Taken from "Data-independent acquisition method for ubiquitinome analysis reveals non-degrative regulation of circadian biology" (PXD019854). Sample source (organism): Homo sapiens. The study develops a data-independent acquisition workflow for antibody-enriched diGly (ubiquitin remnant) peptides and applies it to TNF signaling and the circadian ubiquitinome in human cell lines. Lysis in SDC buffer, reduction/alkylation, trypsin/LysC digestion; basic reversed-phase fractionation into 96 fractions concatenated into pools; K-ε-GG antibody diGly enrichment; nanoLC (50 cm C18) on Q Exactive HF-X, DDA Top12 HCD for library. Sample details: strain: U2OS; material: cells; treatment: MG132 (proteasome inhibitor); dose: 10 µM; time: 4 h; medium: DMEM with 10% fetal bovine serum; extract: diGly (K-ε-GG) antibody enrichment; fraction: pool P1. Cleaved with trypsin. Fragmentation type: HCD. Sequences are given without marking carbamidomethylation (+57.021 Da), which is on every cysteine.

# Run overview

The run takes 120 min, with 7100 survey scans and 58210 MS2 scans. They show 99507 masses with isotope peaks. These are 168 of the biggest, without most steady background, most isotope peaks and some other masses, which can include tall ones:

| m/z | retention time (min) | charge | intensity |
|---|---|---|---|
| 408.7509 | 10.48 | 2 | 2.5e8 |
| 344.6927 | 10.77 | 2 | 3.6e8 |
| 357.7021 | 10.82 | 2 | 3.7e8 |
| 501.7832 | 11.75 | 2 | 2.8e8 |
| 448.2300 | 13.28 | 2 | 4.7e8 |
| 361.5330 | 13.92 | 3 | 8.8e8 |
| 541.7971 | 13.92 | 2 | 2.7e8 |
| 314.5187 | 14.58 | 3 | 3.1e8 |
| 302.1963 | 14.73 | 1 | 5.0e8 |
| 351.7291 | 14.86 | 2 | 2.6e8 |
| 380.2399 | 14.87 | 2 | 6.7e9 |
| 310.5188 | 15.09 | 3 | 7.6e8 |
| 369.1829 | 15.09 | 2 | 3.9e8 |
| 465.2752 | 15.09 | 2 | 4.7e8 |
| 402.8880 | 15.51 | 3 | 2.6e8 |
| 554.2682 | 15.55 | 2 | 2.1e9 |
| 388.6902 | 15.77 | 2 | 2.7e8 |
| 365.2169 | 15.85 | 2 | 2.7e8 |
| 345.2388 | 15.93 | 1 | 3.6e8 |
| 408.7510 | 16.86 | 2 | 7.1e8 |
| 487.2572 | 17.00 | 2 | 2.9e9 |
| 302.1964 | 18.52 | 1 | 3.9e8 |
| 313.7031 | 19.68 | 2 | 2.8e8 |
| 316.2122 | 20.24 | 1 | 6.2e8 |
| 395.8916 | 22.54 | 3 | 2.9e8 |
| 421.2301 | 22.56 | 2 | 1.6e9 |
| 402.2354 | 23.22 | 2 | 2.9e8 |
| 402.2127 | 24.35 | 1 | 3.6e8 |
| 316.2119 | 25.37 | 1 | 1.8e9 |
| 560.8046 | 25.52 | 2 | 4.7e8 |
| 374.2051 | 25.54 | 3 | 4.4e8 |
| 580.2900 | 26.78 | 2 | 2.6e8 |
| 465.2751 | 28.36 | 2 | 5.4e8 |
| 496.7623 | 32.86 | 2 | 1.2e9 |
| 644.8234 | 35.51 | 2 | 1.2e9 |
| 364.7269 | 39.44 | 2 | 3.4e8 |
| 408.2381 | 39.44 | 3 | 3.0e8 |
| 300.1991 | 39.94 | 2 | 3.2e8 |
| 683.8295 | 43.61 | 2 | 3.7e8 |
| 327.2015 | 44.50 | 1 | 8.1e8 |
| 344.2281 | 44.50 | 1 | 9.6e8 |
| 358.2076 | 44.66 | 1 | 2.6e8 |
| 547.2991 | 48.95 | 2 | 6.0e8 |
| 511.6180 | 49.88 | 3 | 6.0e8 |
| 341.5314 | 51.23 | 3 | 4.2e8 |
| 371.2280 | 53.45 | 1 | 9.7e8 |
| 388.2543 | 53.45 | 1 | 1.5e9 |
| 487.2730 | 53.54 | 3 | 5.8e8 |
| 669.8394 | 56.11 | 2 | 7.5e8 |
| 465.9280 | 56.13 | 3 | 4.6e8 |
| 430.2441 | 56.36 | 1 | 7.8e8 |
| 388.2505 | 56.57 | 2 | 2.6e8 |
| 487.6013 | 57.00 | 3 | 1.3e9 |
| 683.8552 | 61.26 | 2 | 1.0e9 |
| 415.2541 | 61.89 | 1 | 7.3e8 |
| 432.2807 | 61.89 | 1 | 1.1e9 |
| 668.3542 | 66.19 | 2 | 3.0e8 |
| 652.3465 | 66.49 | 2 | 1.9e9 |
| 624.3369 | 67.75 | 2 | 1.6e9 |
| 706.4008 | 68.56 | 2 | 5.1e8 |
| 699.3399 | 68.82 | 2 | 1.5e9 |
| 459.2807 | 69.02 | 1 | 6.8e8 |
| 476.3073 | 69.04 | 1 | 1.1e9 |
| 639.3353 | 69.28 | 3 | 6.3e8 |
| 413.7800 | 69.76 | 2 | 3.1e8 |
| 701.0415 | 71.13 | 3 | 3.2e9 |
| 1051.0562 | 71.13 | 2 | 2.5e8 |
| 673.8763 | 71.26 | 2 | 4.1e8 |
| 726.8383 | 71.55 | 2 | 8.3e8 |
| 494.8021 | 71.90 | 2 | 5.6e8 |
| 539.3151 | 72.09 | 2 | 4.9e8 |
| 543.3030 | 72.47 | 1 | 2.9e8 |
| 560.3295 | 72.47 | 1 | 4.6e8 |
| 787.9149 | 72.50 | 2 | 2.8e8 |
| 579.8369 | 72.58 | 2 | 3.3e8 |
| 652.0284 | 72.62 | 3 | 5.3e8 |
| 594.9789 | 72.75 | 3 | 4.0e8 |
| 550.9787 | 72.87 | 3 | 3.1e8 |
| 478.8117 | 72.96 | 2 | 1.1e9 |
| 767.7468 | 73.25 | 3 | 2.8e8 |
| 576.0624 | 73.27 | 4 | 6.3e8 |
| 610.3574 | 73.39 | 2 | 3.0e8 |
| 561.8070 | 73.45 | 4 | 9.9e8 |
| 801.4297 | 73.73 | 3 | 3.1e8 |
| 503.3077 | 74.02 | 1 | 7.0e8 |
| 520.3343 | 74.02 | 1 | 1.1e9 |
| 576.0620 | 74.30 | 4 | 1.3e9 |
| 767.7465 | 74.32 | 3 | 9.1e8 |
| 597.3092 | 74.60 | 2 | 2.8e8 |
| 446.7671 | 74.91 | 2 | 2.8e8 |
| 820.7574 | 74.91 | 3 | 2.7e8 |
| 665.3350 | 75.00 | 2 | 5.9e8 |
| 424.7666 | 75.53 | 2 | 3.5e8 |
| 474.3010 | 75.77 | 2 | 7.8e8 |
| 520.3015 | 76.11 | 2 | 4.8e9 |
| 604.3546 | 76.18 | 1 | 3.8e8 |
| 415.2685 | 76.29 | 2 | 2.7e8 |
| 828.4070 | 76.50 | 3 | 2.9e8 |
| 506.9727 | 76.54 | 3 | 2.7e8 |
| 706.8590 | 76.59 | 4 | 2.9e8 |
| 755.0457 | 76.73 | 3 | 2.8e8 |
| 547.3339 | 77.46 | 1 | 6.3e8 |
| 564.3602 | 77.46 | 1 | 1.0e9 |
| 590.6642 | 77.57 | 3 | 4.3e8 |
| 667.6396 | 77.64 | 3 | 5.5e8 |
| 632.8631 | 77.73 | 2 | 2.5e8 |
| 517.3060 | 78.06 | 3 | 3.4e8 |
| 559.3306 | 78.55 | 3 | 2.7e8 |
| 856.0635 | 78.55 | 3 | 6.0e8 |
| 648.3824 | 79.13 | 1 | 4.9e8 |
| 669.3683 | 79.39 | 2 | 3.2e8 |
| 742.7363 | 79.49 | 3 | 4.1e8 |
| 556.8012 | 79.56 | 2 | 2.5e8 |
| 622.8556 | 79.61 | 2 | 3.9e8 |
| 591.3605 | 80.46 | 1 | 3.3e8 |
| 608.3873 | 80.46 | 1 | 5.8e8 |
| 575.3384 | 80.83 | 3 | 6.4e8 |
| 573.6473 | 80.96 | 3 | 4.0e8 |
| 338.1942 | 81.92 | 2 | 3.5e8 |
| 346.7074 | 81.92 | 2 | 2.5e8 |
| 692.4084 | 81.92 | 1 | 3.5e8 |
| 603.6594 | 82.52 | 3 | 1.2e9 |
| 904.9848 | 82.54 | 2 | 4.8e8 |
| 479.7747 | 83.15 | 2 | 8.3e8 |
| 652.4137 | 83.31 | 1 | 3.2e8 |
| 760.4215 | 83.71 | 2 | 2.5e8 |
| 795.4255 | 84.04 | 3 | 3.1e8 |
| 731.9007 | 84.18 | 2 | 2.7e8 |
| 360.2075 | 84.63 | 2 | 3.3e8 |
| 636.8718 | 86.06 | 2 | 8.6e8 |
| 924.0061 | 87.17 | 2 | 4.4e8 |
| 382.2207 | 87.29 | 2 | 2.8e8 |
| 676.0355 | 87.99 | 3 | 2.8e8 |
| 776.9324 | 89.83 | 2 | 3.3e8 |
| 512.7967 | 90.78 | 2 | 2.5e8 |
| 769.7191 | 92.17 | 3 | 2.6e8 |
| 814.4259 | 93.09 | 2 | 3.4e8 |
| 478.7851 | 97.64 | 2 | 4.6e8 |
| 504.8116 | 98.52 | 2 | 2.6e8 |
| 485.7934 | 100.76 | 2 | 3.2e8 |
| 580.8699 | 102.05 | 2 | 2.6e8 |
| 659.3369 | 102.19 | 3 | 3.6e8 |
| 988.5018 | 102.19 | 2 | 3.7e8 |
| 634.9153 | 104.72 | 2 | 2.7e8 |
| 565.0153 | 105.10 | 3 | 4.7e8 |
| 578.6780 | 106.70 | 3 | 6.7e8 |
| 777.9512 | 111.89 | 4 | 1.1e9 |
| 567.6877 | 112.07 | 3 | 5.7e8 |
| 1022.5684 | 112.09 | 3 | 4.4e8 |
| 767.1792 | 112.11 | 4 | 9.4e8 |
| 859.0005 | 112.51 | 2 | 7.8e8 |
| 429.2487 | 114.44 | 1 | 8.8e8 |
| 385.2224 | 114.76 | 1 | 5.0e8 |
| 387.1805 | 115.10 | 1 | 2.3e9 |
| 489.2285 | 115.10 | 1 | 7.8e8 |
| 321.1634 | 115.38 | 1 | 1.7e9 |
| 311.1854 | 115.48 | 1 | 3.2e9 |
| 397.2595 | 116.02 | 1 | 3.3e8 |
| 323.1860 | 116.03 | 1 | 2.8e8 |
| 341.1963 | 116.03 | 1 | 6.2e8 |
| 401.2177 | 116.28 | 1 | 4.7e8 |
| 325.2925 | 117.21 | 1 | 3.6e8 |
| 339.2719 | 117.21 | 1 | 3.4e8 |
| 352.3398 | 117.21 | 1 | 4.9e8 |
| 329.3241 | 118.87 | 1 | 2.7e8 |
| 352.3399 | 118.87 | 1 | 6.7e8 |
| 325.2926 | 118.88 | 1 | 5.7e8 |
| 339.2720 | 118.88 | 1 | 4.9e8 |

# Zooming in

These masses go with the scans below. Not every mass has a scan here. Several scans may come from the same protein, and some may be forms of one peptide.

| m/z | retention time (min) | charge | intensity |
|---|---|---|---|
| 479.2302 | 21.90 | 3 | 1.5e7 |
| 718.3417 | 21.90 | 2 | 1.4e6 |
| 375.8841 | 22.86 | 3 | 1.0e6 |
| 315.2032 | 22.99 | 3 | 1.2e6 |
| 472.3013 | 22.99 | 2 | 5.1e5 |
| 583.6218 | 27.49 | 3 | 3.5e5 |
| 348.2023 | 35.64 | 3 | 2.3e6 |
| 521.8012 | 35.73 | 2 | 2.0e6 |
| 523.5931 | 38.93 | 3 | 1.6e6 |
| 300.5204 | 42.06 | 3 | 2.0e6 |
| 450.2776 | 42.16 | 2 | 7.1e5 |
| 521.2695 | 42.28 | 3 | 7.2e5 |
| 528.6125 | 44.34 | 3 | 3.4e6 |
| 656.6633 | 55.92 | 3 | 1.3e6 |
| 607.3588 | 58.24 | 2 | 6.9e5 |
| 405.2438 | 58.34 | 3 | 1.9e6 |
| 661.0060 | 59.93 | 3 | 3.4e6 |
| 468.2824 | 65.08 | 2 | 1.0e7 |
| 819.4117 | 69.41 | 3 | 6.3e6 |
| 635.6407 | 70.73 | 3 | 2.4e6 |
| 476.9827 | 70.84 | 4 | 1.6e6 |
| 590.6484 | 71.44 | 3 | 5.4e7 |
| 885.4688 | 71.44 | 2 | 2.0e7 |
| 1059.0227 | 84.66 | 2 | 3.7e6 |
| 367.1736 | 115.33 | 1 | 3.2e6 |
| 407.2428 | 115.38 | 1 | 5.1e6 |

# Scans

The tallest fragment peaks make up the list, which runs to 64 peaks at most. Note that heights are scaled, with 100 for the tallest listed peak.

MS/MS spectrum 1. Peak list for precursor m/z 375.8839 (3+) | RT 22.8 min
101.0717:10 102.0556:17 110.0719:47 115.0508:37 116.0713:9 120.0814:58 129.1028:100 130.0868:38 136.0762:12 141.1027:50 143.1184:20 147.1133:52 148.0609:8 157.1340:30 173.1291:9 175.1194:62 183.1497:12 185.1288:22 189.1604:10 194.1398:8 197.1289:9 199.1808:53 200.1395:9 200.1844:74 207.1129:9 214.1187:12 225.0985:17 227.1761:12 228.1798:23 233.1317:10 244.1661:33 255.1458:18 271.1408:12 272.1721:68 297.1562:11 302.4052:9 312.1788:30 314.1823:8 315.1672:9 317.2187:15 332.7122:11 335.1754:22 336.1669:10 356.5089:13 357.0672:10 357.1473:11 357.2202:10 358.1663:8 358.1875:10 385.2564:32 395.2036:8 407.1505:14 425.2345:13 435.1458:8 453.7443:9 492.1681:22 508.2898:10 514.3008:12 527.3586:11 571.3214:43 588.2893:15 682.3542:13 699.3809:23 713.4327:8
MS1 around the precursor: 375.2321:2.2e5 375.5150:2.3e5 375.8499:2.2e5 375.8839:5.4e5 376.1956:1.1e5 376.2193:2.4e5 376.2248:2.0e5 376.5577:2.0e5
Assignments:
m/z 101.0717: imm(Q)
m/z 102.0556: imm(E)
m/z 157.1340: a2
m/z 175.1194: y1
m/z 185.1288: b2
m/z 255.1458: y2-NH3
m/z 272.1721: y2
m/z 385.2564: y3
m/z 514.3008: y4
m/z 571.3214: y5
m/z 682.3542: y6-NH3
m/z 699.3809: y6
Rank 1: LAK[GG]QGELPR (confident)
From: Ribosome biogenesis protein NOP53 (NOP53, Q9NZM5)

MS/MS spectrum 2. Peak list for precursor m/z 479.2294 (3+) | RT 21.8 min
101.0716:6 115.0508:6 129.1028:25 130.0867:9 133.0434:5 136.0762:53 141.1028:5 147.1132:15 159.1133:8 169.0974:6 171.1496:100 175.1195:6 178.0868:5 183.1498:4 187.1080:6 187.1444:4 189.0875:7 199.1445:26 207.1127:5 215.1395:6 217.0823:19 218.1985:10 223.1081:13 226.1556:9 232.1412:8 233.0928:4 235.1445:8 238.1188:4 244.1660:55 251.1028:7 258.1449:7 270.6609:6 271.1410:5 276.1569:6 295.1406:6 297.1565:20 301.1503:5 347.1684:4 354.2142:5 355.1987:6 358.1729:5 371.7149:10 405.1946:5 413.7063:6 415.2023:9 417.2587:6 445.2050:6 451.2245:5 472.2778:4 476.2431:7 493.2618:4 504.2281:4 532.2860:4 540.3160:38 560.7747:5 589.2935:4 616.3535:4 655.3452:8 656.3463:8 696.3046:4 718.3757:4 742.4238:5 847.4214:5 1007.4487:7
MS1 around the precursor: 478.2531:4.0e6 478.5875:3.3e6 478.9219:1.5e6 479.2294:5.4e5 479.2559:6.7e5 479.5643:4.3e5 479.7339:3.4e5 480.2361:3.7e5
Assignments:
m/z 129.1028: y1-H2O
m/z 130.0867: y1-NH3
m/z 133.0434: imm(C(cam))
m/z 147.1132: y1
m/z 159.1133: a2
m/z 169.0974: b2-H2O
m/z 187.1080: b2
m/z 258.1449: y2-H2O
m/z 276.1569: y2
m/z 405.1946: y3
m/z 415.2023: y6-H2O++
m/z 476.2431: y4
m/z 504.2281: y7++
m/z 560.7747: y8++
m/z 718.3757: y5
m/z 847.4214: y6
m/z 1007.4487: y7
Rank 1: VSELCEK[GG]AEEK (confident)
From: MORF4 family-associated protein 1-like 1 (MRFAP1L1, Q96HT8)

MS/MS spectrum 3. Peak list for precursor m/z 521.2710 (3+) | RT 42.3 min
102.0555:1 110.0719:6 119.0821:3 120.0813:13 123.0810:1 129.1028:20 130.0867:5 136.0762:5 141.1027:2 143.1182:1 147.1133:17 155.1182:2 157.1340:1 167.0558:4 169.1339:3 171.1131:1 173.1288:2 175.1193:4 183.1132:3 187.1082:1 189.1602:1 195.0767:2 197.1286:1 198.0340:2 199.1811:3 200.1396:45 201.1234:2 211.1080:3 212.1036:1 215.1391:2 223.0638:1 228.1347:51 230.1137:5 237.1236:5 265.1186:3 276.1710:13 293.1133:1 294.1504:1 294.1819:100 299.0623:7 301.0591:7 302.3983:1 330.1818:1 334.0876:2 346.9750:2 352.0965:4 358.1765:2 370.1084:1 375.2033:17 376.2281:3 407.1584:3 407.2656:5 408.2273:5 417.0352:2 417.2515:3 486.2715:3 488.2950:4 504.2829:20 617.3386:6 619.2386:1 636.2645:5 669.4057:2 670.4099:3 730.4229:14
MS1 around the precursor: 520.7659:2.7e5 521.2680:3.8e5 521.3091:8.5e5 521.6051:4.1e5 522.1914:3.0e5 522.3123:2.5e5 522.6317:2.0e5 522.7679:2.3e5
Assignments:
m/z 102.0555: imm(E)
m/z 136.0762: imm(Y)
m/z 175.1193: y1
m/z 212.1036: b2-H2O
m/z 230.1137: b2
m/z 488.2950: y3
m/z 617.3386: y4
m/z 619.2386: b5-NH3
m/z 636.2645: b5
m/z 730.4229: y5
Rank 1: TQYENPVLEAK[GG]R (probable)
From: Membrane-associated guanylate kinase, WW and PDZ domain-containing protein 1 (MAGI1, Q96QZ7)

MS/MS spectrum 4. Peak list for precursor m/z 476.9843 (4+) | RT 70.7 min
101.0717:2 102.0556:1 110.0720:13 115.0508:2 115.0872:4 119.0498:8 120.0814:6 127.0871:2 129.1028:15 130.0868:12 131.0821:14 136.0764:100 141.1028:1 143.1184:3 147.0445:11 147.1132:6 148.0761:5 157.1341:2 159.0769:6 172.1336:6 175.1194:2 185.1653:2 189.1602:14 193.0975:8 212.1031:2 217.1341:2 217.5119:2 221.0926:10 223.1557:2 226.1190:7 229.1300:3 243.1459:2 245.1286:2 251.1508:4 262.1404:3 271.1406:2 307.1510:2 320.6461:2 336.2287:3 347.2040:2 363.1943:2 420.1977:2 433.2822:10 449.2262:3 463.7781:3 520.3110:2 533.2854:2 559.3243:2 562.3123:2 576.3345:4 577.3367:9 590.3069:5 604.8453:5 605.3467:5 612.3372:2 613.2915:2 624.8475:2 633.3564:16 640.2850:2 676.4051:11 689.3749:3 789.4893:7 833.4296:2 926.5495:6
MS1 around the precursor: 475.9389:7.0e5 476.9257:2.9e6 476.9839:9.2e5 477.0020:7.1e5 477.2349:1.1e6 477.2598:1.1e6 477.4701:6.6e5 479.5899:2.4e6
Assignments:
m/z 102.0556: imm(E)
m/z 110.0720: imm(H)
m/z 129.1028: y1-H2O
m/z 130.0868: y1-NH3
m/z 131.0821: a2
m/z 147.1132: y1
m/z 159.0769: b2
m/z 262.1404: y2
m/z 307.1510: y5++
m/z 613.2915: y5
Rank 1: SALK[GG]M[Oxidation]IM[Oxidation]EELHDVDK (probable)
From: Vacuolar protein sorting-associated protein 41 homolog (VPS41, P49754)

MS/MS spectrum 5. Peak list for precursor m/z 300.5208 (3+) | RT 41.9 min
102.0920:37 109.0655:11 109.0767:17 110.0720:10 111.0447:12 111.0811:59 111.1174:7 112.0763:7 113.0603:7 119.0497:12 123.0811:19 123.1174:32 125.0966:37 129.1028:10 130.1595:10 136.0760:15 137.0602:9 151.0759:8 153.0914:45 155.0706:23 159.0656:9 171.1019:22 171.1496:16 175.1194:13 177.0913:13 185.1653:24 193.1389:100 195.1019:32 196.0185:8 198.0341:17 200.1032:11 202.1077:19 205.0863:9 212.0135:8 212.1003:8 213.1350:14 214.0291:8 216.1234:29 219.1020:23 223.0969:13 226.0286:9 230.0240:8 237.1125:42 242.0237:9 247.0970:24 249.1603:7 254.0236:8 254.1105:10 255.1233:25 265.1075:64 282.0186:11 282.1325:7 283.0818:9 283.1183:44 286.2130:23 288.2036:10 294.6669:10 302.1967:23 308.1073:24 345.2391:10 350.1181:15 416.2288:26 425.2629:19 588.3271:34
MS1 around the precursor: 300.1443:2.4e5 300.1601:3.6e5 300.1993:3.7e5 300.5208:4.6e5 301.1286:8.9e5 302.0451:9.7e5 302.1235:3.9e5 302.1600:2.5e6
Assignments:
m/z 110.0720: imm(H)
m/z 136.0760: imm(Y)
m/z 171.1496: a2
m/z 175.1194: y1
m/z 213.1350: y3++
m/z 288.2036: y2
m/z 294.6669: y4++
m/z 425.2629: y3
m/z 588.3271: y4
Rank 1: VVIYHLR (probable)
From: Nuclear receptor 2C2-associated protein (NR2C2AP, Q86WQ0)

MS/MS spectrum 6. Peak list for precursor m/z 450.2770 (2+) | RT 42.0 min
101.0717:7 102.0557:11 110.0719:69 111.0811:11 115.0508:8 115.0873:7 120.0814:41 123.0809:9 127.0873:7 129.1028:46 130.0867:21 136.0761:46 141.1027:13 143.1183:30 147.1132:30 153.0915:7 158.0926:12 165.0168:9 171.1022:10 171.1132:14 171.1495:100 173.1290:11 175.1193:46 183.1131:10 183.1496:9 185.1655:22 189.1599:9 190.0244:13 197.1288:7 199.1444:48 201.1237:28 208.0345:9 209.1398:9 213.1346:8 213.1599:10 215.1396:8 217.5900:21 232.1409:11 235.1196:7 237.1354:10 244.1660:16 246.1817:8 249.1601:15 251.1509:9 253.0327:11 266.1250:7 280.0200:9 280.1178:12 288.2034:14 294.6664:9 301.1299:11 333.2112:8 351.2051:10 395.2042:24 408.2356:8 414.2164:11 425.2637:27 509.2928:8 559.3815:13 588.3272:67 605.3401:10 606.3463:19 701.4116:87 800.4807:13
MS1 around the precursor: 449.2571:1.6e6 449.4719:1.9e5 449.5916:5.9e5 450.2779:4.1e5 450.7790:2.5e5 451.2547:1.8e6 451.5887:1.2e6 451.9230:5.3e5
The same neutral mass as scan 5, at another charge and at about the same time. Recurring here: that scan's y1, y2, y3, y4 and y4++.
Assignments:
m/z 110.0719: imm(H)
m/z 136.0761: imm(Y)
m/z 158.0926: y1-NH3
m/z 171.1495: a2
m/z 175.1193: y1
m/z 185.1655: internal VI-CO
m/z 199.1444: b2
m/z 213.1599: internal VI
m/z 251.1509: internal HL
m/z 288.2034: y2
m/z 294.6664: y4++
m/z 301.1299: internal YH
m/z 351.2051: y5++
m/z 408.2356: y3-NH3
m/z 414.2164: internal IYH
m/z 425.2637: y3
m/z 588.3272: y4
m/z 701.4116: y5
m/z 800.4807: y6
Rank 1: VVIYHLR (confident)
From: Nuclear receptor 2C2-associated protein (NR2C2AP, Q86WQ0)

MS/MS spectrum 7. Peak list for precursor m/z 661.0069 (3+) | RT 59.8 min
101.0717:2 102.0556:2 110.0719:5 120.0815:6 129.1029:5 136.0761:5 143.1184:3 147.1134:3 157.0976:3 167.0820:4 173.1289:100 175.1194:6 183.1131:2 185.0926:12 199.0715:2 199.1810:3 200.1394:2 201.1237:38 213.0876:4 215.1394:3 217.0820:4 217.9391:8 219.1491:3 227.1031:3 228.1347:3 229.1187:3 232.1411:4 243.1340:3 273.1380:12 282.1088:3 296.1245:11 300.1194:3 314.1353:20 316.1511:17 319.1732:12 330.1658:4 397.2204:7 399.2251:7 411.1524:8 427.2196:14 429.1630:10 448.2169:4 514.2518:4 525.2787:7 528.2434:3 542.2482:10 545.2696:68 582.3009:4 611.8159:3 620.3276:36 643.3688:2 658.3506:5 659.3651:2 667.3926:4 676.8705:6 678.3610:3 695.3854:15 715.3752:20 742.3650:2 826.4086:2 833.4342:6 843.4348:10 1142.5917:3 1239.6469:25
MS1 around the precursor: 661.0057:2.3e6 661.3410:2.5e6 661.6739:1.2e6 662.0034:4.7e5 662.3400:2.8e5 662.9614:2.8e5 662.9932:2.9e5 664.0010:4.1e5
Assignments:
m/z 101.0717: imm(Q)
m/z 102.0556: imm(E)
m/z 157.0976: internal PS-CO
m/z 167.0820: internal PS-H2O
m/z 173.1289: a2
m/z 175.1194: y1
m/z 183.1131: b2-H2O
m/z 185.0926: internal PS
m/z 199.0715: internal SE-H2O
m/z 201.1237: b2
m/z 213.0876: internal DP
m/z 215.1394: internal EL-CO
m/z 217.0820: internal SE
m/z 227.1031: internal PE
m/z 229.1187: internal LD
m/z 232.1411: y2
m/z 243.1340: internal EL
m/z 273.1380: y5++
m/z 282.1088: internal DPS-H2O
m/z 296.1245: internal PSE-H2O
m/z 300.1194: internal DPS
m/z 314.1353: internal PSE
m/z 316.1511: b3
m/z 319.1732: y3
m/z 330.1658: internal SEL
m/z 397.2204: internal PGK[GG]
m/z 427.2196: internal PSEL
m/z 429.1630: internal DPSE
m/z 448.2169: y4
m/z 525.2787: internal PGK[GG]Q
m/z 528.2434: y5-NH3
m/z 545.2696: y5
m/z 582.3009: internal PGK[GG]QG
m/z 611.8159: y11-NH3++
m/z 620.3276: y11++
m/z 658.3506: y6
m/z 676.8705: y12++
m/z 695.3854: internal PGK[GG]QGL
m/z 715.3752: y7
m/z 742.3650: b7
m/z 826.4086: y8-NH3
m/z 833.4342: y15++
m/z 843.4348: y8
m/z 1142.5917: y10
m/z 1239.6469: y11
Rank 1: SLDPSELPGK[GG]QGLPESGR (confident)
From: Leucine zipper protein 1 (LUZP1, Q86V48)

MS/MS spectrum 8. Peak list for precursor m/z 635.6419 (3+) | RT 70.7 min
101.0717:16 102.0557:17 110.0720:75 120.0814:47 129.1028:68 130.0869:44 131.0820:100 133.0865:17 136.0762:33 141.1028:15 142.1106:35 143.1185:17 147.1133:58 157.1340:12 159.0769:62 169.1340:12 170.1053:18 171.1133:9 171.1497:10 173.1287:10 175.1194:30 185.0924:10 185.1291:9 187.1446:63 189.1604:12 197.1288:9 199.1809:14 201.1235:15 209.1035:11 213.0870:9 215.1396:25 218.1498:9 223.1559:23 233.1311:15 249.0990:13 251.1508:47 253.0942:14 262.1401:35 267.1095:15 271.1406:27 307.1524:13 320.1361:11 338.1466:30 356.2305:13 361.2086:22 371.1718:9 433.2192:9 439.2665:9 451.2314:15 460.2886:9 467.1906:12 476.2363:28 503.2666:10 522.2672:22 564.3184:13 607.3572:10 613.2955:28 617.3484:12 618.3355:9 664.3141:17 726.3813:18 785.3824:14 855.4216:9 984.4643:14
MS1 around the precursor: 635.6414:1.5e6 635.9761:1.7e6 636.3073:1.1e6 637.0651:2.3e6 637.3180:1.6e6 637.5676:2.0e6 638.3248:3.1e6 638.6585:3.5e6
The same neutral mass as scan 4, in a different charge state and at about the same time. Recurring here: scan 4's b2, y1, y2, y5 and y5++.
Assignments:
m/z 102.0557: imm(E)
m/z 110.0720: imm(H)
m/z 129.1028: y1-H2O
m/z 130.0869: y1-NH3
m/z 131.0820: a2
m/z 147.1133: y1
m/z 159.0769: b2
m/z 262.1401: y2
m/z 307.1524: y5++
m/z 361.2086: y3
m/z 467.1906: internal HDVD
m/z 476.2363: y4
m/z 503.2666: internal LK[GG]M[Oxidation]
m/z 613.2955: y5
m/z 726.3813: y6
m/z 855.4216: y7
m/z 984.4643: y8
Rank 1: SALK[GG]M[Oxidation]IM[Oxidation]EELHDVDK (confident)
From: Vacuolar protein sorting-associated protein 41 homolog (VPS41, P49754)

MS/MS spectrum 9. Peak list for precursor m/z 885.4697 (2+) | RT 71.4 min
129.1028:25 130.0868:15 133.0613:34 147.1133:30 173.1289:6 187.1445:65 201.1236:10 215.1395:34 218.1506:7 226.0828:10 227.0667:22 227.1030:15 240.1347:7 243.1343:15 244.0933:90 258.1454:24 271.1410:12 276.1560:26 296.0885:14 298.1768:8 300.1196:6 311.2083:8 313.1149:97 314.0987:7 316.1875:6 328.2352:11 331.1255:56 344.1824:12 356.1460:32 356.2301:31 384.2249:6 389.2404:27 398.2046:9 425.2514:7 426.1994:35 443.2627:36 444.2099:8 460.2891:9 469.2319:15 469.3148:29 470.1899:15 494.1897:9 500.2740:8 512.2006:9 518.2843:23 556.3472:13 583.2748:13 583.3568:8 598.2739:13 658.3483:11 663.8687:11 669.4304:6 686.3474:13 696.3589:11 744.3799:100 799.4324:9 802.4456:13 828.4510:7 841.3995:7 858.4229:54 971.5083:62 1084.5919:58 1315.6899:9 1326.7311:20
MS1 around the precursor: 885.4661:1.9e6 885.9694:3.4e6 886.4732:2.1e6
Assignments:
m/z 129.1028: y1-H2O
m/z 130.0868: y1-NH3
m/z 147.1133: y1
m/z 173.1289: internal SL-CO
m/z 201.1236: internal SL
m/z 215.1395: internal EI-CO
m/z 226.0828: b2-H2O
m/z 227.0667: b2-NH3
m/z 227.1030: internal PE
m/z 243.1343: internal EI
m/z 244.0933: b2
m/z 258.1454: y2-H2O
m/z 276.1560: y2
m/z 313.1149: b3-H2O
m/z 314.0987: b3-NH3
m/z 328.2352: internal LK[GG]-CO
m/z 331.1255: b3
m/z 356.1460: internal PEE
m/z 356.2301: internal LK[GG]
m/z 389.2404: y3
m/z 425.2514: internal SLK[GG]-H2O
m/z 426.1994: b4-H2O
m/z 443.2627: internal SLK[GG]
m/z 444.2099: b4
m/z 469.2319: internal PEEI
m/z 469.3148: internal LK[GG]I
m/z 470.1899: internal NPEE
m/z 500.2740: y4-H2O
m/z 518.2843: y4
m/z 556.3472: internal SLK[GG]I
m/z 583.3568: internal K[GG]ILN
m/z 598.2739: internal PEEIE
m/z 663.8687: y10++
m/z 686.3474: b5
m/z 744.3799: y6
m/z 799.4324: b6
m/z 841.3995: y7-NH3
m/z 858.4229: y7
m/z 971.5083: y8
m/z 1084.5919: y9
m/z 1326.7311: y10
Rank 1: DQSLK[GG]ILNPEEIEK (confident)
From: Proteasome subunit alpha type-7 (PSMA7, O14818)

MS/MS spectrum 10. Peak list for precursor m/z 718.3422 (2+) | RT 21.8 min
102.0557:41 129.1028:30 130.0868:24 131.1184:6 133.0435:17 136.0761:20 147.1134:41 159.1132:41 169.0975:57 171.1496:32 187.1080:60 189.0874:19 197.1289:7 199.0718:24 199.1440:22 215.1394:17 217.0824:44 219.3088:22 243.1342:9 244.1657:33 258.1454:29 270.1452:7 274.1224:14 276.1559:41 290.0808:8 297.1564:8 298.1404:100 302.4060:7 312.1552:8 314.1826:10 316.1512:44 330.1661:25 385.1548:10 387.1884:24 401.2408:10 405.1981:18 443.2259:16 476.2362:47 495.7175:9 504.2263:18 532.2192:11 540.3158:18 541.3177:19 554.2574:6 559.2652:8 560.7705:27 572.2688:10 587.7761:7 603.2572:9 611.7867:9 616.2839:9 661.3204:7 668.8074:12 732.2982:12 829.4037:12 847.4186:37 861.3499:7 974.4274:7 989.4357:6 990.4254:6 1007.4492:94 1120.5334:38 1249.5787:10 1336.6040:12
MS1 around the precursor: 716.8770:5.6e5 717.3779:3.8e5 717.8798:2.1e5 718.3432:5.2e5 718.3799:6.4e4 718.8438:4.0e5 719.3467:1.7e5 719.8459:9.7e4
Same neutral mass as scan 2, at another charge and at about the same time. The peaks in common include that scan's y1, y2, y3, y4, y6, y7, y7++ and y8++.
Assignments:
m/z 102.0557: imm(E)
m/z 129.1028: y1-H2O
m/z 130.0868: y1-NH3
m/z 133.0435: imm(C(cam))
m/z 147.1134: y1
m/z 159.1132: a2
m/z 169.0975: b2-H2O
m/z 187.1080: b2
m/z 189.0874: internal SE-CO
m/z 199.0718: internal SE-H2O
m/z 215.1394: internal EL-CO
m/z 217.0824: internal SE
m/z 243.1342: internal EL
m/z 258.1454: y2-H2O
m/z 274.1224: internal LC
m/z 276.1559: y2
m/z 290.0808: internal CE
m/z 298.1404: b3-H2O
m/z 312.1552: internal SEL-H2O
m/z 314.1826: internal K[GG]A
m/z 316.1512: b3
m/z 330.1661: internal SEL
m/z 387.1884: y3-H2O
m/z 405.1981: y3
m/z 443.2259: internal EK[GG]A
m/z 476.2362: y4
m/z 495.7175: y7-NH3++
m/z 504.2263: y7++
m/z 532.2192: internal CEK[GG]
m/z 560.7705: y8++
m/z 572.2688: internal EK[GG]AE
m/z 603.2572: internal CEK[GG]A
m/z 616.2839: y9-H2O++
m/z 668.8074: y10++
m/z 829.4037: y6-H2O
m/z 847.4186: y6
m/z 989.4357: y7-H2O
m/z 990.4254: y7-NH3
m/z 1007.4492: y7
m/z 1120.5334: y8
m/z 1249.5787: y9
m/z 1336.6040: y10
Rank 1: VSELCEK[GG]AEEK (confident)
From: MORF4 family-associated protein 1-like 1 (MRFAP1L1, Q96HT8)

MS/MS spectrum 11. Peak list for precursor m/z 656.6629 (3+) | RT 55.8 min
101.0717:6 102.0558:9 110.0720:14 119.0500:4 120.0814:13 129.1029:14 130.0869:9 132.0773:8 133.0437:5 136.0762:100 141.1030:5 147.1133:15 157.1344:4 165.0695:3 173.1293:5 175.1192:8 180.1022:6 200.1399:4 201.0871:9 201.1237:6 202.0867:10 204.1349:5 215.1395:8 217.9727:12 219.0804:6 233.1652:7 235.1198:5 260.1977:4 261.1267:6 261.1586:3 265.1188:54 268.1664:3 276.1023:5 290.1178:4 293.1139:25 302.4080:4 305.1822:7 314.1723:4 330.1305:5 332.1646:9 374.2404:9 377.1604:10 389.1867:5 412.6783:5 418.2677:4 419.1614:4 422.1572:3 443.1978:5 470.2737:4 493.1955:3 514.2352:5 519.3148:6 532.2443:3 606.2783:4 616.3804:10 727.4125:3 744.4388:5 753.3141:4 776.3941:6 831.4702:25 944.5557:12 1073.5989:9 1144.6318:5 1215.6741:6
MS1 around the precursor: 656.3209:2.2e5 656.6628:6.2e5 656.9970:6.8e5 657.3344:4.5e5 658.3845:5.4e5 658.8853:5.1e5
Assignments:
m/z 101.0717: imm(Q)
m/z 102.0558: imm(E)
m/z 129.1029: y1-H2O
m/z 130.0869: y1-NH3
m/z 136.0762: imm(Y)
m/z 147.1133: y1
m/z 173.1293: internal IS-CO
m/z 201.0871: internal EA
m/z 201.1237: internal IS
m/z 219.0804: internal M[Oxidation]A
m/z 260.1977: y2
m/z 261.1267: internal LM[Oxidation]
m/z 265.1188: a2
m/z 290.1178: internal M[Oxidation]AA
m/z 293.1139: b2
m/z 314.1723: internal EAL
m/z 330.1305: internal EEA
m/z 332.1646: internal ALM[Oxidation]
m/z 374.2404: y3
m/z 419.1614: internal M[Oxidation]AAE
m/z 422.1572: b3
m/z 470.2737: internal K[GG]NI
m/z 493.1955: b4
m/z 606.2783: b5
m/z 616.3804: y4
m/z 727.4125: y5-NH3
m/z 744.4388: y5
m/z 753.3141: b6
m/z 831.4702: y6
m/z 944.5557: y7
m/z 1073.5989: y8
m/z 1144.6318: y9
m/z 1215.6741: y10
Rank 1: YEEALM[Oxidation]AAEISQK[GG]NIK (confident)
From: Vacuolar protein sorting-associated protein 41 homolog (VPS41, P49754)

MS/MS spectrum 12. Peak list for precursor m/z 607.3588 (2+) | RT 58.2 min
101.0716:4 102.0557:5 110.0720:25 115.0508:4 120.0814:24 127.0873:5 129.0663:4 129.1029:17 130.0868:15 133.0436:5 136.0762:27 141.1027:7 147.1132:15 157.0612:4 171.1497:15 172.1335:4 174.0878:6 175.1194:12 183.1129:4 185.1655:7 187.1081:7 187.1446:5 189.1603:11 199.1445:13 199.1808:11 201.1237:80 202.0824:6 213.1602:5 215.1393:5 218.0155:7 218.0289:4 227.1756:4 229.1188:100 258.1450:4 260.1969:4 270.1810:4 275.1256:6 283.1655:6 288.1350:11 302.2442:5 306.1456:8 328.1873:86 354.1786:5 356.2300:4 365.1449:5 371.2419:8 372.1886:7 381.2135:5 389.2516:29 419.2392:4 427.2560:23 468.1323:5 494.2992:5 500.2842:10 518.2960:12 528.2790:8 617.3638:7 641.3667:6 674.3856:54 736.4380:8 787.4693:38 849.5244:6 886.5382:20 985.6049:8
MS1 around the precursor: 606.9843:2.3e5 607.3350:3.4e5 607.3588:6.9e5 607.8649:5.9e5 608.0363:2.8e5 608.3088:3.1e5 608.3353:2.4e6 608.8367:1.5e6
Assignments:
m/z 102.0557: imm(E)
m/z 129.1029: y1-H2O
m/z 130.0868: y1-NH3
m/z 147.1132: y1
m/z 171.1497: internal VV-CO
m/z 185.1655: internal IV-CO
m/z 199.1445: internal VV
m/z 201.1237: a2
m/z 213.1602: internal IV
m/z 229.1188: b2
m/z 270.1810: internal VLG
m/z 328.1873: b3
m/z 354.1786: internal EK[GG]-H2O
m/z 371.2419: y2-H2O
m/z 372.1886: internal EK[GG]
m/z 389.2516: y2
m/z 427.2560: b4
m/z 500.2842: y3-H2O
m/z 518.2960: y3
m/z 528.2790: internal GVEK[GG]
m/z 617.3638: y4
m/z 674.3856: y5
m/z 787.4693: y6
m/z 886.5382: y7
m/z 985.6049: y8
Rank 1: DIVVLGVEK[GG]K (probable)
From: Proteasome subunit alpha type-7 (PSMA7, O14818)

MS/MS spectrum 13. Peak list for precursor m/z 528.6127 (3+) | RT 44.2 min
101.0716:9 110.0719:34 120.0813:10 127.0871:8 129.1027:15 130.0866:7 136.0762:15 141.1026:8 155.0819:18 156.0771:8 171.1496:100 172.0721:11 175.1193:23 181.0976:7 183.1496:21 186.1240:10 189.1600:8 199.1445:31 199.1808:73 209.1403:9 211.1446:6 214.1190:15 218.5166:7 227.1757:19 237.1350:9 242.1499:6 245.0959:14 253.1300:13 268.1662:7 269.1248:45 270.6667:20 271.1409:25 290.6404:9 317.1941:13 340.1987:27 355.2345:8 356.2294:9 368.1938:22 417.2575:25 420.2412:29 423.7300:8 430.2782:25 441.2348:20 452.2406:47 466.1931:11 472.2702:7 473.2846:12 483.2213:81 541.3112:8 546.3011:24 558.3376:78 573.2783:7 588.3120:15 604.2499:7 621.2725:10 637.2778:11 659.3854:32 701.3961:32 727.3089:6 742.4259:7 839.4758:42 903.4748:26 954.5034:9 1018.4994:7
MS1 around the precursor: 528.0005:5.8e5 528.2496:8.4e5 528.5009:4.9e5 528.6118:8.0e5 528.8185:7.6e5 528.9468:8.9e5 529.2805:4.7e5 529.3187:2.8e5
Assignments:
m/z 171.1496: a2
m/z 175.1193: y1
m/z 199.1445: b2
m/z 269.1248: internal PGN
m/z 271.1409: internal GNV
m/z 368.1938: internal VPGN
m/z 417.2575: y2
m/z 420.2412: y6-CH4SO++
m/z 452.2406: y6++
m/z 483.2213: internal PGNVD
m/z 546.3011: y3
m/z 659.3854: y4
m/z 742.4259: y5-CH4SO
m/z 839.4758: y6-CH4SO
m/z 903.4748: y6
m/z 954.5034: y7-CH4SO
m/z 1018.4994: y7
Rank 1: VVPGNVDPM[Oxidation]LEK[GG]R (confident)
From: CMP-N-acetylneuraminate-beta-galactosamide-alpha-2,3-sialyltransferase 1 (ST3GAL1, Q11201)

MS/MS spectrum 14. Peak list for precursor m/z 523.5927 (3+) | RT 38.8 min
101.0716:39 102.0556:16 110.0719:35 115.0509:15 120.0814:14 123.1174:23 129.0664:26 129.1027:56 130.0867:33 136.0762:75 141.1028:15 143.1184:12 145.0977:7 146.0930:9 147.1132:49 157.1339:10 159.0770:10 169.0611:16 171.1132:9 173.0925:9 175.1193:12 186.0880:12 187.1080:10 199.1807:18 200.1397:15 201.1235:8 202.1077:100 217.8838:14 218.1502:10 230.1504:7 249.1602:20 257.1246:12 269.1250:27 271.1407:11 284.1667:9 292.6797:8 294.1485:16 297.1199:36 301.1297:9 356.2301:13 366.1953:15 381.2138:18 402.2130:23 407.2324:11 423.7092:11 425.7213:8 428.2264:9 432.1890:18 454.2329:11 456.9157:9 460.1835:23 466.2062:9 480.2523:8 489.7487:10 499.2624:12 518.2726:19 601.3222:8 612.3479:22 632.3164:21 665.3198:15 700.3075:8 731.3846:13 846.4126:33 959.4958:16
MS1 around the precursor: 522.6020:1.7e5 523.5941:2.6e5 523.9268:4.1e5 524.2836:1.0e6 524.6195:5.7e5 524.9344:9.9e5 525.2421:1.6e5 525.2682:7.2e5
Assignments:
m/z 102.0556: a1
m/z 129.1027: y1-H2O
m/z 130.0867: y1-NH3
m/z 136.0762: imm(Y)
m/z 147.1132: y1
m/z 159.0770: a2
m/z 169.0611: b2-H2O
m/z 186.0880: internal GGA
m/z 230.1504: y2-CH4SO
m/z 294.1485: y2
m/z 297.1199: b4-H2O
m/z 407.2324: y3
m/z 454.2329: y6++
m/z 460.1835: b5-H2O
m/z 489.7487: y7++
m/z 601.3222: y5-CH4SO
m/z 665.3198: y5
Rank 1: EGGAYIAK[GG]EEIM[Oxidation]K (confident)
From: Terminal nucleotidyltransferase 4A (TENT4A, Q5XG87)

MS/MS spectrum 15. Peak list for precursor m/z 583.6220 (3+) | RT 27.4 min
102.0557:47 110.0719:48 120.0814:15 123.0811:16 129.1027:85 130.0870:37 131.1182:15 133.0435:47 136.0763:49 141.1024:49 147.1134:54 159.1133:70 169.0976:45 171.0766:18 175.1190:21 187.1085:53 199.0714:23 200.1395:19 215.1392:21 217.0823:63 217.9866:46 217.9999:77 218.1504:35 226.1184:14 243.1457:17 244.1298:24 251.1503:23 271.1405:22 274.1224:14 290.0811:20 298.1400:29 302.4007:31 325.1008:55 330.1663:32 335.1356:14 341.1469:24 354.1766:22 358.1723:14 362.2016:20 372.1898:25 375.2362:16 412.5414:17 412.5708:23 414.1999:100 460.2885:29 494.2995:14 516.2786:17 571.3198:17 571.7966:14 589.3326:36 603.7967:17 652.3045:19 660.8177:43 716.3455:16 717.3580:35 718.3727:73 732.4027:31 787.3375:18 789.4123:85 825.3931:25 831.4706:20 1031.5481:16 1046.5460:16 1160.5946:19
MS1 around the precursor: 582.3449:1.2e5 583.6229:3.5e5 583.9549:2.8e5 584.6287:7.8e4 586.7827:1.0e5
Against scan 10, the neutral mass is about 313.17 Da heavier. Shared peaks include scan 10's b2 and y1. Moved by the same mass, divided by the ion's charge: that scan's y2 to 589.3326 (y4 here), y3 to 718.3727 (y5 here), y4 to 789.4123 (y6 here), y6 to 1160.5946 (y8 here), y7++ to 660.8177 (y9++ here).
Assignments:
m/z 102.0557: imm(E)
m/z 129.1027: y1-H2O
m/z 130.0870: y1-NH3
m/z 133.0435: imm(C(cam))
m/z 147.1134: y1
m/z 159.1133: a2
m/z 169.0976: b2-H2O
m/z 187.1085: b2
m/z 200.1395: y2-H2O
m/z 218.1504: y2
m/z 298.1400: b3-H2O
m/z 330.1663: internal SEL
m/z 460.2885: y3
m/z 516.2786: y7++
m/z 571.3198: y4-H2O
m/z 571.7966: y8-H2O++
m/z 589.3326: y4
m/z 652.3045: y9-NH3++
m/z 660.8177: y9++
m/z 717.3580: y10++
m/z 718.3727: y5
m/z 789.4123: y6
m/z 825.3931: y12++
m/z 1031.5481: y7
m/z 1160.5946: y8
Rank 1: VSELCEK[GG]AEEK[GG]AK (probable)
From: MORF4 family-associated protein 1-like 1 (MRFAP1L1, Q96HT8)

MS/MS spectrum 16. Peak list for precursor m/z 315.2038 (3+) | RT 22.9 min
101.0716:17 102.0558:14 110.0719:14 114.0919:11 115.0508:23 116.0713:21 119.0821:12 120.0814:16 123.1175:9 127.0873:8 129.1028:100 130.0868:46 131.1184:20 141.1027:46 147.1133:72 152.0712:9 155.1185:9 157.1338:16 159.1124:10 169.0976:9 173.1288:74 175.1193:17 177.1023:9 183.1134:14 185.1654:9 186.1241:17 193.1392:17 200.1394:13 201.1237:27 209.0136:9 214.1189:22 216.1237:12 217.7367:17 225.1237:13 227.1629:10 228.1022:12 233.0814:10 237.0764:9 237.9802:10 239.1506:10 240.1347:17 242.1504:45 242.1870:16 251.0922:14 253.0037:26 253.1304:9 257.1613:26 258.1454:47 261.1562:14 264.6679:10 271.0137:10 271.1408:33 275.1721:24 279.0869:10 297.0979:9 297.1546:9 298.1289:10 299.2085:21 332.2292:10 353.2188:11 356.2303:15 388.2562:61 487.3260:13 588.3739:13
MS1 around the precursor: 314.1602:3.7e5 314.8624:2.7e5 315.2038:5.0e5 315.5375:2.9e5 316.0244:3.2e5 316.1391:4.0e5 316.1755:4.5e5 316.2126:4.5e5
Assignments:
m/z 101.0716: imm(Q)
m/z 129.1028: y1-H2O
m/z 130.0868: y1-NH3
m/z 147.1133: y1
m/z 257.1613: y2-H2O
m/z 258.1454: y2-NH3
m/z 275.1721: y2
m/z 356.2303: b2
m/z 388.2562: y3
m/z 487.3260: y4
m/z 588.3739: y5
Rank 1: LK[GG]TVLQK (probable)
From: Alanine aminotransferase 2 (GPT2, Q8TD30)

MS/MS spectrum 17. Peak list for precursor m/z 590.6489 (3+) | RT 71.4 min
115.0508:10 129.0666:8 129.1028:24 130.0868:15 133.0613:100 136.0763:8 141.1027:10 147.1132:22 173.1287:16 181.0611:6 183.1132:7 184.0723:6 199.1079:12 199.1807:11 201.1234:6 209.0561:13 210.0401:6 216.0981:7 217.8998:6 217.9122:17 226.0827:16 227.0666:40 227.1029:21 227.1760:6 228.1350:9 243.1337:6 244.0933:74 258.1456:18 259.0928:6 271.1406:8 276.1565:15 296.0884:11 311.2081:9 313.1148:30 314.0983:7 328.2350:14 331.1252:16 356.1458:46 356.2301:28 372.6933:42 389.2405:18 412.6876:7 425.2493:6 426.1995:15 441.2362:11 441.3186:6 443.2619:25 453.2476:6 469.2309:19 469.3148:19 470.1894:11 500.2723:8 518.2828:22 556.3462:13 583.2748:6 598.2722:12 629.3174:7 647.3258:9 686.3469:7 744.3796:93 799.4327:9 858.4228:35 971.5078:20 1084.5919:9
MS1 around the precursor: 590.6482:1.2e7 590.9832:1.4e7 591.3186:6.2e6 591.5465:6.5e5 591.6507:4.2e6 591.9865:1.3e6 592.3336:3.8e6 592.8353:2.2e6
Same neutral mass as scan 9, at another charge and at about the same time. The peaks in common include scan 9's y1, y2, y3, y4, y6, y7, y8 and y9.
Assignments:
m/z 129.1028: y1-H2O
m/z 130.0868: y1-NH3
m/z 147.1132: y1
m/z 173.1287: internal SL-CO
m/z 183.1132: internal SL-H2O
m/z 199.1079: internal PE-CO
m/z 199.1807: internal IL-CO
m/z 201.1234: internal SL
m/z 216.0981: a2
m/z 226.0827: b2-H2O
m/z 227.0666: b2-NH3
m/z 227.1029: internal PE
m/z 227.1760: internal IL
m/z 228.1350: internal LN
m/z 243.1337: internal EI
m/z 244.0933: b2
m/z 258.1456: y2-H2O
m/z 259.0928: internal EE
m/z 276.1565: y2
m/z 313.1148: b3-H2O
m/z 314.0983: b3-NH3
m/z 328.2350: internal LK[GG]-CO
m/z 331.1252: b3
m/z 356.1458: internal PEE
m/z 356.2301: internal LK[GG]
m/z 372.6933: y6++
m/z 389.2405: y3
m/z 425.2493: internal SLK[GG]-H2O
m/z 426.1995: b4-H2O
m/z 443.2619: internal SLK[GG]
m/z 469.2309: internal PEEI
m/z 469.3148: internal LK[GG]I
m/z 470.1894: internal NPEE
m/z 500.2723: y4-H2O
m/z 518.2828: y4
m/z 556.3462: internal SLK[GG]I
m/z 598.2722: internal PEEIE
m/z 629.3174: y5-H2O
m/z 647.3258: y5
m/z 686.3469: b5
m/z 744.3796: y6
m/z 799.4327: b6
m/z 858.4228: y7
m/z 971.5078: y8
m/z 1084.5919: y9
Rank 1: DQSLK[GG]ILNPEEIEK (confident)
From: Proteasome subunit alpha type-7 (PSMA7, O14818)

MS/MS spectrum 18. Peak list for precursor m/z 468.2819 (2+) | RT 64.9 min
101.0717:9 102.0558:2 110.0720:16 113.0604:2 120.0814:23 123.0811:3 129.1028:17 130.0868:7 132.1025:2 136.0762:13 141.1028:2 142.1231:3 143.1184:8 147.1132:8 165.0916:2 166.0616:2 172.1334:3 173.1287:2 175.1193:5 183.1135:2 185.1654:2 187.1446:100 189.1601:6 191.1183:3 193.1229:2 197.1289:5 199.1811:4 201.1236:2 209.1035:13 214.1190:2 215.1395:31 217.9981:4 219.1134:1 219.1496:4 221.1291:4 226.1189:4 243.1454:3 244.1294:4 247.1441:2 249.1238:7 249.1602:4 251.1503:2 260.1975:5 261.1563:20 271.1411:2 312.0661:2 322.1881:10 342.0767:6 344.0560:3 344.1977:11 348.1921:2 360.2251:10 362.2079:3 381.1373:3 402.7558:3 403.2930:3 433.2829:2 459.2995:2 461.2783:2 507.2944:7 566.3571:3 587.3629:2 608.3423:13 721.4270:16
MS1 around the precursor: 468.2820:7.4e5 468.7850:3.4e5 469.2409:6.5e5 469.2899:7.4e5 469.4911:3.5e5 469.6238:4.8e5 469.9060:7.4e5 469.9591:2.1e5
Assignments:
m/z 120.0814: imm(F)
m/z 129.1028: y1-H2O
m/z 130.0868: y1-NH3
m/z 147.1132: y1
m/z 187.1446: a2
m/z 197.1289: b2-H2O
m/z 214.1190: internal VN
m/z 215.1395: b2
m/z 219.1496: internal FV-CO
m/z 221.1291: internal TF-CO
m/z 243.1454: y2-H2O
m/z 244.1294: y2-NH3
m/z 247.1441: internal FV
m/z 249.1238: internal TF
m/z 261.1563: y2
m/z 344.1977: internal ITF-H2O
m/z 348.1921: internal TFV
m/z 360.2251: y3
m/z 362.2079: internal ITF
m/z 461.2783: internal ITFV
m/z 507.2944: y4
m/z 608.3423: y5
m/z 721.4270: y6
Rank 1: TLITFVNK (confident)
From: Alpha-parvin (PARVA, Q9NVD7)

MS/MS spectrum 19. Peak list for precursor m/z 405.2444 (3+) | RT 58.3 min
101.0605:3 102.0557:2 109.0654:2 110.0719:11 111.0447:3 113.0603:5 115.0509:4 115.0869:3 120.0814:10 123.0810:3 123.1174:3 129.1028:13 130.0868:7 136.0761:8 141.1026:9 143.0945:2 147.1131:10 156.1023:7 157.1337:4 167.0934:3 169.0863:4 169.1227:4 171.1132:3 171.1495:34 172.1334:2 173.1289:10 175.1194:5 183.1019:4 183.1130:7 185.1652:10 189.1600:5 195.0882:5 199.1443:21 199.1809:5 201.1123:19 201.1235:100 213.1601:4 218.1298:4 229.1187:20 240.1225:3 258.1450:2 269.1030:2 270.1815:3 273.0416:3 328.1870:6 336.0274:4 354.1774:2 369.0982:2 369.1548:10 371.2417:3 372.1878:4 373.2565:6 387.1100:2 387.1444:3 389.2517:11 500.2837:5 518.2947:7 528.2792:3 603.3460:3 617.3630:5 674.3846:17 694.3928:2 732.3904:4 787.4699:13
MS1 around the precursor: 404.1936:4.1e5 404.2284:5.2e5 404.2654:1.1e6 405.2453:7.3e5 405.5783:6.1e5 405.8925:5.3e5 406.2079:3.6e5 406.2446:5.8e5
Same neutral mass as scan 12, at another charge and at about the same time. Recurring here: that scan's b2, b3, y1, y2, y3, y4, y5 and y6.
Assignments:
m/z 102.0557: imm(E)
m/z 129.1028: y1-H2O
m/z 130.0868: y1-NH3
m/z 147.1131: y1
m/z 201.1235: a2
m/z 229.1187: b2
m/z 270.1815: internal VLG
m/z 328.1870: b3
m/z 371.2417: y2-H2O
m/z 389.2517: y2
m/z 500.2837: y3-H2O
m/z 518.2947: y3
m/z 528.2792: internal GVEK[GG]
m/z 617.3630: y4
m/z 674.3846: y5
m/z 787.4699: y6
Rank 1: DIVVLGVEK[GG]K (confident)
From: Proteasome subunit alpha type-7 (PSMA7, O14818)

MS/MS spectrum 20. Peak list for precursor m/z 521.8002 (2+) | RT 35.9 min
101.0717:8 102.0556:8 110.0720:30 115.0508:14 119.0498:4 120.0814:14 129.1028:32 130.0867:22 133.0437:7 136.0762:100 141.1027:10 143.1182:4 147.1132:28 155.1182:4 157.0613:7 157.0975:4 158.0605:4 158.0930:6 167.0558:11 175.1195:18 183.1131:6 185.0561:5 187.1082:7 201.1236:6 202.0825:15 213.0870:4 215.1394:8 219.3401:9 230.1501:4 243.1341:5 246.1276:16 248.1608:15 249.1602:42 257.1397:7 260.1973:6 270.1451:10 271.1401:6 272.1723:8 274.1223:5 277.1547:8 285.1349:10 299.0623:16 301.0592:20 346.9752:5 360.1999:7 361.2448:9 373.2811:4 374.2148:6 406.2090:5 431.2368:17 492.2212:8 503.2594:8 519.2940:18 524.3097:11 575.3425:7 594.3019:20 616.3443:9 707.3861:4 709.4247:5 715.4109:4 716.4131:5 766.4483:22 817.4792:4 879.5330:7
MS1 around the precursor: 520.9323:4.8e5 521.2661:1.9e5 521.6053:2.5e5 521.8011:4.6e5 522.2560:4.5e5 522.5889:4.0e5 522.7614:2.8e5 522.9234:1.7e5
Assignments:
m/z 129.1028: y1-H2O
m/z 130.0867: y1-NH3
m/z 136.0762: imm(Y)
m/z 147.1132: y1
m/z 230.1501: y2-H2O
m/z 248.1608: y2
m/z 249.1602: a2
m/z 277.1547: b2
m/z 361.2448: y3
m/z 519.2940: b3
m/z 524.3097: y4
m/z 766.4483: y5
m/z 879.5330: y6
Rank 1: YLK[GG]YLTK (confident)
From: Large ribosomal subunit protein eL22 (RPL22, P35268) (or a close relative)

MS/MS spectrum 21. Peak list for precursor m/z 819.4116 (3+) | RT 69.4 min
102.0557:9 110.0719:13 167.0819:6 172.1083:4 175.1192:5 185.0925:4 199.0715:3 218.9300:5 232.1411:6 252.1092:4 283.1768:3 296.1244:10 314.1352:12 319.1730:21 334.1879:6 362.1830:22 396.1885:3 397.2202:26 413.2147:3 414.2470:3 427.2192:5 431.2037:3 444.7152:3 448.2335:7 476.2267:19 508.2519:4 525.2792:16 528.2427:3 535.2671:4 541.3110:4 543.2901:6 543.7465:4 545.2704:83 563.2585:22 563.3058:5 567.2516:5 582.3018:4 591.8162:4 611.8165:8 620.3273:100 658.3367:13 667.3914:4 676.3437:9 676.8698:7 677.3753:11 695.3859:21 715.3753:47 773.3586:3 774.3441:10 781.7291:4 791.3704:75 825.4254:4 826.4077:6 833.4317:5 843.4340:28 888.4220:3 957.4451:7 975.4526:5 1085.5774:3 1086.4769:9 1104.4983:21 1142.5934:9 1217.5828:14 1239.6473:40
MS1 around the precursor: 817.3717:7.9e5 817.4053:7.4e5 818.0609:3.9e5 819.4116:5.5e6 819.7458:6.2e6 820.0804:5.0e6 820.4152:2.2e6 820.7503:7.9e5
Compared with scan 7, this peptide measures about 475.21 Da heavier. Recurring here: scan 7's y5, y7, y8, y10, y11, y11++, y12++ and y15++. Shifted by that mass: that scan's b2 to 676.3437 (b6 here), b3 to 791.3704 (b7 here), b7 to 1217.5828 (b11 here).
Assignments:
m/z 102.0557: imm(E)
m/z 110.0719: imm(H)
m/z 167.0819: internal PS-H2O
m/z 175.1192: y1
m/z 185.0925: internal PS
m/z 232.1411: y2
m/z 252.1092: internal HN
m/z 296.1244: internal PSE-H2O
m/z 314.1352: internal PSE
m/z 319.1730: y3
m/z 334.1879: a3
m/z 362.1830: b3
m/z 396.1885: b7++
m/z 397.2202: internal PGK[GG]
m/z 413.2147: y8-H2O++
m/z 427.2192: internal PSEL
m/z 444.7152: b8++
m/z 448.2335: a4
m/z 476.2267: b4
m/z 525.2792: internal PGK[GG]Q
m/z 528.2427: y5-NH3
m/z 535.2671: a5
m/z 541.3110: internal K[GG]QGL
m/z 543.2901: y9++
m/z 543.7465: b10-H2O++
m/z 545.2704: y5
m/z 563.2585: b5
m/z 582.3018: internal PGK[GG]QG
m/z 611.8165: y11-NH3++
m/z 620.3273: y11++
m/z 658.3367: b6-H2O
m/z 676.3437: b6
m/z 676.8698: y12++
m/z 677.3753: y12++ iso1
m/z 695.3859: internal PGK[GG]QGL
m/z 715.3753: y7
m/z 773.3586: b7-H2O
m/z 774.3441: b7-NH3
m/z 791.3704: b7
m/z 825.4254: y8-H2O
m/z 826.4077: y8-NH3
m/z 833.4317: y15++
m/z 843.4340: y8
m/z 888.4220: b8
m/z 957.4451: b9-H2O
m/z 975.4526: b9
m/z 1085.5774: y9
m/z 1104.4983: b10
m/z 1142.5934: y10
m/z 1217.5828: b11
m/z 1239.6473: y11
Rank 1: [Gln->pyro-Glu]-QLHNSLDPSELPGK[GG]QGLPESGR (confident)
From: Leucine zipper protein 1 (LUZP1, Q86V48)

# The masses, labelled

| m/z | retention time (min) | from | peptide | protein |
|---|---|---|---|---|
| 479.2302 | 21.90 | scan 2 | VSELCEK[GG]AEEK | MRFAP1L1 |
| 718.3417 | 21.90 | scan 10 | VSELCEK[GG]AEEK | MRFAP1L1 |
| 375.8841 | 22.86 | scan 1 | LAK[GG]QGELPR | NOP53 |
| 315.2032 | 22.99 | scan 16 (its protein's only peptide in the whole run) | LK[GG]TVLQK | GPT2 (rests on one peptide) |
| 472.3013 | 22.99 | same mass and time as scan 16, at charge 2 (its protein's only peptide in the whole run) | LK[GG]TVLQK | GPT2 (rests on one peptide) |
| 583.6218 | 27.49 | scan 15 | VSELCEK[GG]AEEK[GG]AK | MRFAP1L1 |
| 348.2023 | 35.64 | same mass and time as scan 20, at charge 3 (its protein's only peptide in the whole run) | YLK[GG]YLTK | RPL22 (or a close relative) (rests on one peptide) |
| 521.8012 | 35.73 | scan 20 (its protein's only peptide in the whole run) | YLK[GG]YLTK | RPL22 (or a close relative) (rests on one peptide) |
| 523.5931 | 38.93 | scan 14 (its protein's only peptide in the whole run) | EGGAYIAK[GG]EEIM[Oxidation]K | TENT4A (rests on one peptide) |
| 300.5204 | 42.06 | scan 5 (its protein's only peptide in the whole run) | VVIYHLR | NR2C2AP (rests on one peptide) |
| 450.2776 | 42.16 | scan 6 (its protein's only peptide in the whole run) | VVIYHLR | NR2C2AP (rests on one peptide) |
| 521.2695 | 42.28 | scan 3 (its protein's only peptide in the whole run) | TQYENPVLEAK[GG]R | MAGI1 (rests on one peptide) |
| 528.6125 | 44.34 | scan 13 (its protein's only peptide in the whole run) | VVPGNVDPM[Oxidation]LEK[GG]R | ST3GAL1 (rests on one peptide) |
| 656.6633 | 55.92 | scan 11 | YEEALM[Oxidation]AAEISQK[GG]NIK | VPS41 |
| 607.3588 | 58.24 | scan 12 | DIVVLGVEK[GG]K | PSMA7 |
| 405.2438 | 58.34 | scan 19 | DIVVLGVEK[GG]K | PSMA7 |
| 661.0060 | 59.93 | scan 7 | SLDPSELPGK[GG]QGLPESGR | LUZP1 |
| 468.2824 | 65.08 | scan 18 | TLITFVNK | PARVA |
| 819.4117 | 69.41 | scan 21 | [Gln->pyro-Glu]-QLHNSLDPSELPGK[GG]QGLPESGR | LUZP1 |
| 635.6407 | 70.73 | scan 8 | SALK[GG]M[Oxidation]IM[Oxidation]EELHDVDK | VPS41 |
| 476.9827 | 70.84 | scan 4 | SALK[GG]M[Oxidation]IM[Oxidation]EELHDVDK | VPS41 |
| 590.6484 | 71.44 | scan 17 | DQSLK[GG]ILNPEEIEK | PSMA7 |
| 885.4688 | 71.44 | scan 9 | DQSLK[GG]ILNPEEIEK | PSMA7 |
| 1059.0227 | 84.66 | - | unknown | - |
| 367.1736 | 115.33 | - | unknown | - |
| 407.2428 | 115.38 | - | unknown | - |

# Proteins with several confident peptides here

- Scans 2, 10 and 15: 2 peptides of MORF4 family-associated protein 1-like 1 (MRFAP1L1, Q96HT8). These scans cover residues 93-105 of its 127 residues.
- Scans 4, 8 and 11: 2 peptides of Vacuolar protein sorting-associated protein 41 homolog (VPS41, P49754). These scans cover residues 375-390 and 668-682 of its 854 residues.
- Scans 7 and 21: 2 peptides of Leucine zipper protein 1 (LUZP1, Q86V48). These scans cover residues 1038-1059 of its 1076 residues.
- Scans 9, 12, 17 and 19: 2 peptides of Proteasome subunit alpha type-7 (PSMA7, O14818). These scans cover residues 39-48 and 214-227 of its 248 residues.